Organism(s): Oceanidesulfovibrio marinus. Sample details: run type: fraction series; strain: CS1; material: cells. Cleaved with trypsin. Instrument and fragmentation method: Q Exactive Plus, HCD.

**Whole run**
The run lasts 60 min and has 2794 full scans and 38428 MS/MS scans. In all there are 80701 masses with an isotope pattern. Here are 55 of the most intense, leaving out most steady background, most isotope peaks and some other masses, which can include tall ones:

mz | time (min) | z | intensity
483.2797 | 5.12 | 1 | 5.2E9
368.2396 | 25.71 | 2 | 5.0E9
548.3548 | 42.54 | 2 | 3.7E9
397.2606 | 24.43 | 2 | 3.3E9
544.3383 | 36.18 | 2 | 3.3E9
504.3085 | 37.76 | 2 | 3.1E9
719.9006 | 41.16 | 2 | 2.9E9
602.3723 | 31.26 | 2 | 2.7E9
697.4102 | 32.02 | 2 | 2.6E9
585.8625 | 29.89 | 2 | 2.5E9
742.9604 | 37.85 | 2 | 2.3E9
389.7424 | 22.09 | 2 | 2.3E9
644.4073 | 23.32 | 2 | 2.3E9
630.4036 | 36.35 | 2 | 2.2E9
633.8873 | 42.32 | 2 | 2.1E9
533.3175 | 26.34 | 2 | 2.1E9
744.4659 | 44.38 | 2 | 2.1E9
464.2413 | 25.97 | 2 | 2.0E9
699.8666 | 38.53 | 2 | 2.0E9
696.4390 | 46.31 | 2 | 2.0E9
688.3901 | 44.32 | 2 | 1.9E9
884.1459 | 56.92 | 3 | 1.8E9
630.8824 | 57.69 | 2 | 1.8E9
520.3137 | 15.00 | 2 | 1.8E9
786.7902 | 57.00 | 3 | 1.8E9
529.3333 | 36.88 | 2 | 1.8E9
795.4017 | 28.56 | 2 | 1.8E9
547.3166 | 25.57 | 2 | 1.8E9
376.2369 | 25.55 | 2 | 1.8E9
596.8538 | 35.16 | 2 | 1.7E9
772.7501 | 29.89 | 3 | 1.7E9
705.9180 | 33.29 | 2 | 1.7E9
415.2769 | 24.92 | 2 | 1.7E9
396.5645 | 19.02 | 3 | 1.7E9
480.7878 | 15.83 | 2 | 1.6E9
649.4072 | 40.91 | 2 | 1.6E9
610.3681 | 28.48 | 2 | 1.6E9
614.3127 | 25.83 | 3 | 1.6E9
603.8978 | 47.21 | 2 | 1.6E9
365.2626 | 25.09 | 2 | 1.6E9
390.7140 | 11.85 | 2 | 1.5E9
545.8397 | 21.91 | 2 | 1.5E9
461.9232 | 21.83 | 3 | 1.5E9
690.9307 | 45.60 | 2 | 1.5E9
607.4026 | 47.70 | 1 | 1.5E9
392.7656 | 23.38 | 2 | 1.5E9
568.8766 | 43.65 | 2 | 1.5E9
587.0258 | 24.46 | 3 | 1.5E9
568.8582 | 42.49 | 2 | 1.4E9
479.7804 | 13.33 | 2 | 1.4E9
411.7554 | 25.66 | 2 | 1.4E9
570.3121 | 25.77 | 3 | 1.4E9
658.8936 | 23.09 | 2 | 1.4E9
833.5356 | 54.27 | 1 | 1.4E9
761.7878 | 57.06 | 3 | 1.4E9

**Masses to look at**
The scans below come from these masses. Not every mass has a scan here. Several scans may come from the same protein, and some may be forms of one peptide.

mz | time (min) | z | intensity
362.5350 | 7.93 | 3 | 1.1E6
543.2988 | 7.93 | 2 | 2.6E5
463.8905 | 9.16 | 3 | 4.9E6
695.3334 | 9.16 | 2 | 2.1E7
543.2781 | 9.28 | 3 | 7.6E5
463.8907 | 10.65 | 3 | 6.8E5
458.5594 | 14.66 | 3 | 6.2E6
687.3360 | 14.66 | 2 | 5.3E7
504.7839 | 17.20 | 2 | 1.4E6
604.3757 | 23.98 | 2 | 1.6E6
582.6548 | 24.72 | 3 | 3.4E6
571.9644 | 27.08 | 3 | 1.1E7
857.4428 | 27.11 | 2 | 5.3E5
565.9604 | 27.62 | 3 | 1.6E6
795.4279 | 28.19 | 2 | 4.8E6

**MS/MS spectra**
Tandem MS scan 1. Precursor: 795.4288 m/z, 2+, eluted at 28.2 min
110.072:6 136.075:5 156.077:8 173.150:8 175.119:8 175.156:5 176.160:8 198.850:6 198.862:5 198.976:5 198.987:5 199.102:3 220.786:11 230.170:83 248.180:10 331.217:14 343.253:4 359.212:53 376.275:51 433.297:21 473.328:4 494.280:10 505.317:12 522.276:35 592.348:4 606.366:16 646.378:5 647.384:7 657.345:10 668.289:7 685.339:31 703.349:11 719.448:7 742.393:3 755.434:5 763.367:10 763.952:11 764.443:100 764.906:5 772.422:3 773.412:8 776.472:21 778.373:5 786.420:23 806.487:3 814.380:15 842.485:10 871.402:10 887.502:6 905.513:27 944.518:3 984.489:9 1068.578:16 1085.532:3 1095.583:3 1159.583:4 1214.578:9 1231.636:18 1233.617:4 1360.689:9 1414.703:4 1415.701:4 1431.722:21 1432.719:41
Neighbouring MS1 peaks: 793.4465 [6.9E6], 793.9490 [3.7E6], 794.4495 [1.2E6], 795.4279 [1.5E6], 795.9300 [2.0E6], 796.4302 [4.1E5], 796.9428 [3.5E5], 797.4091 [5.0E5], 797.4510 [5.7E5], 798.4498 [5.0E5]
What each peak is: 376.275 y1, 505.317 y2, 606.366 y3, 719.448 y4, 776.472 y5, 905.513 y6, 1068.578 y7, 1231.636 y8, 359.212 b1, 522.276 b2, 685.339 b3, 814.380 b4, 871.402 b5, 984.489 b6, 1085.532 b7, 1214.578 b8, 887.502 y6-H2O, 331.217 a1, 494.280 a2, 657.345 a3, 786.420 parent-H2O²⁺, 136.075 immonium Y, 230.170 intact tag
What it could be:
1) [TMT6plex]-EYYEGLTEK[TMT6plex] | very high, 99%
Protein: sulfate adenylyltransferase (sat, A0A6P1ZKR7)

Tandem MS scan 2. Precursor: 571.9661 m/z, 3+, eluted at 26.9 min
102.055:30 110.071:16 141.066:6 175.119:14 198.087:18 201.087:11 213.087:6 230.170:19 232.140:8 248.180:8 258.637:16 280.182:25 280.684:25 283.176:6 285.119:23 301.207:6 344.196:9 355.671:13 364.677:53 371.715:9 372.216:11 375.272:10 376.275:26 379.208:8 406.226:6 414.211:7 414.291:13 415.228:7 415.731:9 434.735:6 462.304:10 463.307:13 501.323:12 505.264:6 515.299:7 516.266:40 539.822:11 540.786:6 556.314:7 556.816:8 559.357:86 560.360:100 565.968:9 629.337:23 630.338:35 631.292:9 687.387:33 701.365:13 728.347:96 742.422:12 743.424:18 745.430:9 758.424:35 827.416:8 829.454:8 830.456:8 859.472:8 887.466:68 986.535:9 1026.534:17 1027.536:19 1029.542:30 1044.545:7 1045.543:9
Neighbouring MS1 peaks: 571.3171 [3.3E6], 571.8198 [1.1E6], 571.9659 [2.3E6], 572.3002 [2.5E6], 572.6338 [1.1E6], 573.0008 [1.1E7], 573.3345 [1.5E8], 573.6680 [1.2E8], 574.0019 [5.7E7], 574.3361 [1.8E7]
What each peak is: 175.119 y1, 232.140 y2, 379.208 y3, 516.266 y4, 258.637 y4²⁺, 631.292 y5, 728.347 y6, 364.677 y6²⁺, 827.416 y7, 414.211 y7²⁺, 301.207 b1, 414.291 b2, 501.323 b3, 687.387 b5, 758.424 b6, 887.466 b7, 986.535 b8, 355.671 y6-H2O²⁺, 859.472 a7, 102.055 immonium E, 110.071 immonium H, 230.170 intact tag
What it could be:
1) [TMT6plex]-ALSEGAEVPDHFGR | very high, 99%
Protein: sulfate adenylyltransferase (sat, A0A6P1ZKR7)

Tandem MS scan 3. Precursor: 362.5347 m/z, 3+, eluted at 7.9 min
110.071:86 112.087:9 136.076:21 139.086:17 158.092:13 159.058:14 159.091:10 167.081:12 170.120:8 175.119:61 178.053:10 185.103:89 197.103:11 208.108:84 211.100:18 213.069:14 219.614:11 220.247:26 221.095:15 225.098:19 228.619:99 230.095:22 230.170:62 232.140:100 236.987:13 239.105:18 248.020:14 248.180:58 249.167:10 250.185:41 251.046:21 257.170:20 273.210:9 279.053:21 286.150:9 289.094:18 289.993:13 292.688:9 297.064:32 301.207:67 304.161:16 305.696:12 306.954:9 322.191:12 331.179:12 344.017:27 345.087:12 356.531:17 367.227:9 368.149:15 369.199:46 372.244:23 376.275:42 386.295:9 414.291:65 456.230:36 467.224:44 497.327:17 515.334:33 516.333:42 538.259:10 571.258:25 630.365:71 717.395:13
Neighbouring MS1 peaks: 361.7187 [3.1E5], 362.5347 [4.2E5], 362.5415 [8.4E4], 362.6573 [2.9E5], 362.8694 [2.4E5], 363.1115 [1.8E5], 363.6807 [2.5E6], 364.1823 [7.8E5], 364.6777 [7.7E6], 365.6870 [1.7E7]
What each peak is: 175.119 y1, 232.140 y2, 369.199 y3, 185.103 y3²⁺, 456.230 y4, 228.619 y4²⁺, 571.258 y5, 301.207 b1, 414.291 b2, 515.334 b3, 630.365 b4, 717.395 b5, 158.092 y1-NH3, 219.614 y4-H2O²⁺, 497.327 b3-H2O, 273.210 a1, 386.295 a2, 356.531 parent-H2O³⁺, 197.103 internal SH-CO, 225.098 internal SH, 110.071 immonium H, 112.087 immonium R-NH3, 230.170 intact tag
What it could be:
1) [TMT6plex]-ALTDSHGR | very high, 99%
Protein: GTP 3',8-cyclase (moaA, A0ABX6NGY5)

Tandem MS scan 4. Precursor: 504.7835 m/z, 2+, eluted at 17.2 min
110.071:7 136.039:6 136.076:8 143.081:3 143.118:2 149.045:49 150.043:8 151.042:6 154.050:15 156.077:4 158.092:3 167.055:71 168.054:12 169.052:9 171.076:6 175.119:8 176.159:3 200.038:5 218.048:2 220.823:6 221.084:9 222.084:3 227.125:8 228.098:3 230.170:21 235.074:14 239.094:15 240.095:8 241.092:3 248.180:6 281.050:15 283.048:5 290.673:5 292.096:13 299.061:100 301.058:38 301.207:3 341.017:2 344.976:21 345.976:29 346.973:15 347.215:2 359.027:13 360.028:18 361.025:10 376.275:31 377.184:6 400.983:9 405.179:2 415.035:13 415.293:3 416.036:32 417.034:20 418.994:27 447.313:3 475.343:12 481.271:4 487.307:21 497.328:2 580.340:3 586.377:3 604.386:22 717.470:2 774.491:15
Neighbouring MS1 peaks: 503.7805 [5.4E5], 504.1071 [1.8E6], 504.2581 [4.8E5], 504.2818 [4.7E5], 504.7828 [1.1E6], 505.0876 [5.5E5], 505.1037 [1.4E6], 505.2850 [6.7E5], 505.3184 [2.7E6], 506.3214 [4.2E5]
What each peak is: 376.275 y1, 475.343 y2, 604.386 y3, 717.470 y4, 774.491 y5, 235.074 b2, 292.096 b3, 405.179 b4, 586.377 y3-H2O, 171.076 b2-CH4SO, 228.098 b3-CH4SO, 377.184 a4, 230.170 intact tag
What it could be:
1) SM[Oxidation]GIEVK[TMT6plex] | moderate, 80%
Protein: Large ribosomal subunit protein uL11 (rplK, A0A6P1ZJY9), if the peptide is right

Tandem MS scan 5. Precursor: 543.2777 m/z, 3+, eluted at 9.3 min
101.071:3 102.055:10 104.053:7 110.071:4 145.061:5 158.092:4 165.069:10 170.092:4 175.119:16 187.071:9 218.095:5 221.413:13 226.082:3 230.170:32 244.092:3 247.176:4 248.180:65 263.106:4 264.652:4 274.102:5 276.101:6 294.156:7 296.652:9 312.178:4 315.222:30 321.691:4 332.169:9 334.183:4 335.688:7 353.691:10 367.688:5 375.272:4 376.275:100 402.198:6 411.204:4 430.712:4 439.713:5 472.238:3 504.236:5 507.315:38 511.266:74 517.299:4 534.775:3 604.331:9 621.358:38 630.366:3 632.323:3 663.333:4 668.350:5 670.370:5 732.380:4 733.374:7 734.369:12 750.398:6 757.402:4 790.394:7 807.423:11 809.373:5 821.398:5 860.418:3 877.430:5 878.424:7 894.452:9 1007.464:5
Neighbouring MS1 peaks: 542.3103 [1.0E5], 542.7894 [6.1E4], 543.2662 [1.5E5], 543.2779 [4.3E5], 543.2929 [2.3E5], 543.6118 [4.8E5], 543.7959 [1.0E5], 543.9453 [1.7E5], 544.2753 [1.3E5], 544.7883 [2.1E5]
What each peak is: 376.275 y1, 507.315 y2, 621.358 y3, 750.398 y4, 807.423 y5, 894.452 y6, 663.333 b4, 734.369 b5, 821.398 b6, 878.424 b7, 1007.464 b8, 604.331 y3-NH3, 733.374 y4-NH3, 790.394 y5-NH3, 877.430 y6-NH3, 670.370 b5-CH4SO, 757.402 b6-CH4SO, 860.418 b7-H2O, 274.102 internal SGE, 101.071 immonium Q, 102.055 immonium E, 104.053 immonium M, 230.170 intact tag
What it could be:
1) [TMT6plex]-M[Oxidation]QSAASGENMK[TMT6plex] | very high, 99%
Protein: sulfate adenylyltransferase (sat, A0A6P1ZKR7)

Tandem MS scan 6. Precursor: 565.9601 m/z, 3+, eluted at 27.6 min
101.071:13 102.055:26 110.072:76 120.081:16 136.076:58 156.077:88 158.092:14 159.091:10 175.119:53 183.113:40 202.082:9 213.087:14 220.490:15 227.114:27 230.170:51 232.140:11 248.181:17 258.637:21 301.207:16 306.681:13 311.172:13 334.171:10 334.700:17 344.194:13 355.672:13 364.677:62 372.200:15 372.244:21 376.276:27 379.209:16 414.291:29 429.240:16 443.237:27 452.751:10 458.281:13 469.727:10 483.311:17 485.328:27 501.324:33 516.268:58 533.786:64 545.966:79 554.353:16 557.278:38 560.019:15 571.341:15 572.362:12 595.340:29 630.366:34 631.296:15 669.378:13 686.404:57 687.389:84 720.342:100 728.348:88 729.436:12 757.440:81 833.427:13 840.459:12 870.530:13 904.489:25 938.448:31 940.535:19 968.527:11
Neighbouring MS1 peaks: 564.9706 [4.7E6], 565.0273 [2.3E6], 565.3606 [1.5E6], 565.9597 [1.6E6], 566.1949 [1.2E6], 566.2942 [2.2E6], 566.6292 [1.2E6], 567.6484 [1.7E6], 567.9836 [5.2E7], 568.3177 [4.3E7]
Against scan 2, the neutral mass is about 18.02 Da lighter. Recurring here: that scan's y1, y2, y3, y4, y4²⁺, y5, y6 and y6²⁺. Moved by the same mass: that scan's b8 to 968.527.
What each peak is: 175.119 y1, 232.140 y2, 379.209 y3, 516.268 y4, 258.637 y4²⁺, 631.296 y5, 728.348 y6, 364.677 y6²⁺, 938.448 y8, 469.727 y8²⁺, 301.207 b1, 414.291 b2, 501.324 b3, 630.366 b4, 687.389 b5, 968.527 b8, 158.092 y1-NH3, 355.672 y6-H2O²⁺, 483.311 b3-H2O, 669.378 b5-H2O, 940.535 a8, 102.055 immonium E, 110.072 immonium H, 120.081 immonium F, 230.170 intact tag
What it could be:
1) [TMT6plex]-ALSEGAE[Dehydrated]VPDHFGR | high, 85%
Protein: sulfate adenylyltransferase (sat, A0A6P1ZKR7)

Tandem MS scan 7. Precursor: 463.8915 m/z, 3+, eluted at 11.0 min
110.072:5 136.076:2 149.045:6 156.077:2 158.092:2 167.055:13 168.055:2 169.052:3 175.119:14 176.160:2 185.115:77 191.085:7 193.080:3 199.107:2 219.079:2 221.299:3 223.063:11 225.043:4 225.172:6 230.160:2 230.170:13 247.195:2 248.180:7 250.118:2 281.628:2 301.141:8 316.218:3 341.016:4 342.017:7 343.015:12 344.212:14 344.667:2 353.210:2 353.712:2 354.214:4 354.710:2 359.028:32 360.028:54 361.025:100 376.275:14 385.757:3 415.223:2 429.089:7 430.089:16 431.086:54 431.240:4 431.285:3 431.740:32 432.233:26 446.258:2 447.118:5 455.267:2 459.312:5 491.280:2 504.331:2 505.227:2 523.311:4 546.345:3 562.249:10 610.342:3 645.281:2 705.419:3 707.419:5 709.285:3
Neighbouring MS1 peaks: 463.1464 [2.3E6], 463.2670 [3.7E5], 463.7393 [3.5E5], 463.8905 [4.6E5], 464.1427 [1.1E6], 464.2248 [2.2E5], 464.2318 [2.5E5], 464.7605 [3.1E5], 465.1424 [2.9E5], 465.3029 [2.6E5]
What each peak is: 376.275 y1, 523.311 y2, 610.342 y3, 505.227 b2, 562.249 b3, 709.285 b4, 459.312 y2-CH4SO, 546.345 y3-CH4SO, 645.281 b4-CH4SO, 230.170 intact tag
What it could be:
1) [TMT6plex]-C[Carbamidomethyl]DGM[Oxidation]ASM[Oxidation]K[TMT6plex] | high, 90%
Protein: sulfate adenylyltransferase (sat, A0A6P1ZKR7)

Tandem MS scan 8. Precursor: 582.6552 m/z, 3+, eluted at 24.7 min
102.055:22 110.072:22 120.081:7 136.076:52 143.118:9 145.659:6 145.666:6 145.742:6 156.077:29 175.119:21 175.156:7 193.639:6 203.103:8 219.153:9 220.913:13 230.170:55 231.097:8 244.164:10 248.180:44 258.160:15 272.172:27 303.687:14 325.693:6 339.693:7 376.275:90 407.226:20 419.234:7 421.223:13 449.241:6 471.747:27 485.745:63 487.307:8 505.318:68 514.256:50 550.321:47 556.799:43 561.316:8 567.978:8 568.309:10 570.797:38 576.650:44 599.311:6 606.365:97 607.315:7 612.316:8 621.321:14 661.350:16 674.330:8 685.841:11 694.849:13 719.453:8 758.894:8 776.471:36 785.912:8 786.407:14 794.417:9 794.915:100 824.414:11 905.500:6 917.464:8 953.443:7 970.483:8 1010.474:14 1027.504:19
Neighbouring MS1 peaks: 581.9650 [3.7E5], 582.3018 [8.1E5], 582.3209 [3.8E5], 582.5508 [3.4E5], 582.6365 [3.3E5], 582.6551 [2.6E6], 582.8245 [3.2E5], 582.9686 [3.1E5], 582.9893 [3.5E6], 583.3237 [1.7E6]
Relative to scan 1, this peptide measures about 156.10 Da heavier. Shared peaks include that scan's y1, y2, y3, y4 and y5. Shifted by that mass: that scan's b4 to 970.483 (b5 here), b5 to 1027.504 (b6 here).
What each peak is: 376.275 y1, 505.318 y2, 606.365 y3, 303.687 y3²⁺, 719.453 y4, 776.471 y5, 193.639 b1²⁺, 258.160 b2²⁺, 339.693 b3²⁺, 421.223 b4²⁺, 970.483 b5, 485.745 b5²⁺, 1027.504 b6, 514.256 b6²⁺, 570.797 b7²⁺, 621.321 b8²⁺, 685.841 b9²⁺, 487.307 y2-H2O, 607.315 y8-H2O²⁺, 661.350 b3-NH3, 824.414 b4-NH3, 1010.474 b6-NH3, 612.316 b8-H2O²⁺, 576.650 parent-H2O³⁺, 203.103 internal TE-CO, 231.097 internal TE, 102.055 immonium E, 136.076 immonium Y, 230.170 intact tag
What it could be:
1) [TMT6plex]-REYYEGLTEK[TMT6plex] | very high, 99%
Protein: sulfate adenylyltransferase (sat, A0A6P1ZKR7)

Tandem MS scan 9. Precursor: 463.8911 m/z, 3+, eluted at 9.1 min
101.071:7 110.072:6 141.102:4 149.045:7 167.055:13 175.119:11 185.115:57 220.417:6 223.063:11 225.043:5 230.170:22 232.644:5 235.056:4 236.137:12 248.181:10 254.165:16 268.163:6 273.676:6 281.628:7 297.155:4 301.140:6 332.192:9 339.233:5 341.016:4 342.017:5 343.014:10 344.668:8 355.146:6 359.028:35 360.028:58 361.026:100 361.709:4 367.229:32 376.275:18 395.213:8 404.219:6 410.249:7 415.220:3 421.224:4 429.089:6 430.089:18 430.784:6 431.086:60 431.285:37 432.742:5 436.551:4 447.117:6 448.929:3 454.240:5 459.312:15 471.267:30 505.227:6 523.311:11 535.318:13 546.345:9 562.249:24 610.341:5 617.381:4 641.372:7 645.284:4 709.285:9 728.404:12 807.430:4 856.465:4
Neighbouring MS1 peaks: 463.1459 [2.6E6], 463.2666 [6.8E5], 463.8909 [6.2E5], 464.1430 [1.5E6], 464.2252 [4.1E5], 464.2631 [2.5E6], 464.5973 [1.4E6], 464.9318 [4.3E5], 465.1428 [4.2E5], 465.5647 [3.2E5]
Same precursor as scan 7, but 2 min earlier. Recurring here: that scan's b2, b3, b4, y1, y2 and y3.
What each peak is: 376.275 y1, 523.311 y2, 610.341 y3, 505.227 b2, 562.249 b3, 709.285 b4, 459.312 y2-CH4SO, 546.345 y3-CH4SO, 617.381 y4-CH4SO, 332.192 y4-H2O²⁺, 645.284 b4-CH4SO, 230.170 intact tag
What it could be:
1) [TMT6plex]-C[Carbamidomethyl]DGM[Oxidation]ASM[Oxidation]K[TMT6plex] | high, 90%
Protein: sulfate adenylyltransferase (sat, A0A6P1ZKR7)
Probably co-isolated: [TMT6plex]-HPAQSGLPAQR/3 at m/z 464.26, with 175.119 y1, 471.267 y4, 535.318 b3, 641.372 y6, 728.404 y7, 807.430 b6, 856.465 y8

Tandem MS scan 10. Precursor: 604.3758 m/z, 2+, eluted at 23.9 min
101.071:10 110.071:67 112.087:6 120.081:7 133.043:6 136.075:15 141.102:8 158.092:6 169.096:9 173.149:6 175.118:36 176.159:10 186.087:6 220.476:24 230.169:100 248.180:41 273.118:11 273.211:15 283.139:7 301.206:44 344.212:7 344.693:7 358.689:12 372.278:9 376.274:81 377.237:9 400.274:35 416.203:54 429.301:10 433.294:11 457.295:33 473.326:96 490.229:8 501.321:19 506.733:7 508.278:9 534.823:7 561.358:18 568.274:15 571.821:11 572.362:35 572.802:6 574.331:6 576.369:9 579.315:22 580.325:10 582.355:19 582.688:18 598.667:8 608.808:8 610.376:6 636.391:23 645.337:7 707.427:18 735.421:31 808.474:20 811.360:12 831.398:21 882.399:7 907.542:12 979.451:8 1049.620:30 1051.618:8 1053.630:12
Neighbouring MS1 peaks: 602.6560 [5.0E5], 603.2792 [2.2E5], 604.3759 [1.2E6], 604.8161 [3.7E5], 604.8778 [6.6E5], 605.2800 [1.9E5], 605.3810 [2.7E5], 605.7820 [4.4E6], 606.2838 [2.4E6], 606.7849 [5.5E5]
What each peak is: 376.274 y1, 473.326 y2, 636.391 y3, 707.427 y4, 808.474 y5, 907.542 y6, 301.206 b1, 400.274 b2, 501.321 b3, 572.362 b4, 735.421 b5, 273.211 a1, 372.278 a2, 136.075 immonium Y, 230.169 intact tag
What it could be:
1) [TMT6plex]-AVTAYPK[TMT6plex] | very high, 99%
Protein: GTP 3',8-cyclase (moaA, A0ABX6NGY5)

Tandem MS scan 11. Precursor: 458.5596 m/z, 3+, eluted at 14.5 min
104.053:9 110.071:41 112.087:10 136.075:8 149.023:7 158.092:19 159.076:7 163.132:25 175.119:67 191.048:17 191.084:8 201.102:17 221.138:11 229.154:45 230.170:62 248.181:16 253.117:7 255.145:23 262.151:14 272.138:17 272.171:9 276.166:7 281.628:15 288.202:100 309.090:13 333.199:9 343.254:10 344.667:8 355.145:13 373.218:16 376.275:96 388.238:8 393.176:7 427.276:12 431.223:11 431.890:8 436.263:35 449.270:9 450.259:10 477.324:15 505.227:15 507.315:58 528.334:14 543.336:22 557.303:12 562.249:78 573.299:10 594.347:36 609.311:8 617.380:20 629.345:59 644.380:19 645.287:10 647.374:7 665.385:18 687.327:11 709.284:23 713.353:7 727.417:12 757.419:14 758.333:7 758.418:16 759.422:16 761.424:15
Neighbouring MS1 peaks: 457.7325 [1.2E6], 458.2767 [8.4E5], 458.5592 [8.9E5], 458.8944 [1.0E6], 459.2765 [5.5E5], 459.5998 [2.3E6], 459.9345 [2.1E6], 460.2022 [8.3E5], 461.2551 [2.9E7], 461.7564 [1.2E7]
Relative to scan 9, this peptide measures about 15.99 Da lighter. Recurring here: that scan's b2, b3, b4 and y1. Shifted by that mass: scan 9's y2 to 507.315, y3 to 594.347.
What each peak is: 376.275 y1, 507.315 y2, 594.347 y3, 665.385 y4, 333.199 y4²⁺, 505.227 b2, 562.249 b3, 709.284 b4, 647.374 y4-H2O, 645.287 b4-CH4SO, 104.053 immonium M, 230.170 intact tag
What it could be:
1) [TMT6plex]-C[Carbamidomethyl]DGM[Oxidation]ASMK[TMT6plex] | very high, 99%
Protein: sulfate adenylyltransferase (sat, A0A6P1ZKR7)

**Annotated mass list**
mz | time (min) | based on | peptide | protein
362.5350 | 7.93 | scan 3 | [TMT6plex]-ALTDSHGR | moaA
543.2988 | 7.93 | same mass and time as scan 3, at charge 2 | [TMT6plex]-ALTDSHGR | moaA
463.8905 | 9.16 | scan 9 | [TMT6plex]-C[Carbamidomethyl]DGM[Oxidation]ASM[Oxidation]K[TMT6plex] | sat
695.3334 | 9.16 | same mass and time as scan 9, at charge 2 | [TMT6plex]-C[Carbamidomethyl]DGM[Oxidation]ASM[Oxidation]K[TMT6plex] | sat
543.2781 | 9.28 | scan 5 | [TMT6plex]-M[Oxidation]QSAASGENMK[TMT6plex] | sat
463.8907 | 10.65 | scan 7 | [TMT6plex]-C[Carbamidomethyl]DGM[Oxidation]ASM[Oxidation]K[TMT6plex] | sat
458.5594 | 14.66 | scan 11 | [TMT6plex]-C[Carbamidomethyl]DGM[Oxidation]ASMK[TMT6plex] | sat
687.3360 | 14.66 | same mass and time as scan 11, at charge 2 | [TMT6plex]-C[Carbamidomethyl]DGM[Oxidation]ASMK[TMT6plex] | sat
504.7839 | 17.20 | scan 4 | SM[Oxidation]GIEVK[TMT6plex] (uncertain) | rplK, if the peptide is right
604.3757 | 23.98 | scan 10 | [TMT6plex]-AVTAYPK[TMT6plex] | moaA
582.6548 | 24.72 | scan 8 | [TMT6plex]-REYYEGLTEK[TMT6plex] | sat
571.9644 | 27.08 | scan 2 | [TMT6plex]-ALSEGAEVPDHFGR | sat
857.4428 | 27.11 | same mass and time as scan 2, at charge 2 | [TMT6plex]-ALSEGAEVPDHFGR | sat
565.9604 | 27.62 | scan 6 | [TMT6plex]-ALSEGAE[Dehydrated]VPDHFGR | sat
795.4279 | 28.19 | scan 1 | [TMT6plex]-EYYEGLTEK[TMT6plex] | sat

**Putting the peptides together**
- Scans 1, 2, 5, 6, 7, 8, 9 and 11: 5 peptides of sulfate adenylyltransferase (sat, A0A6P1ZKR7). These scans cover residues 356-363, 383-396, 404-413 and 418-428 of its 428 residues.
- Scans 3 and 10: 2 peptides of GTP 3',8-cyclase (moaA, A0ABX6NGY5). These scans cover residues 9-16 and 91-97 of its 357 residues.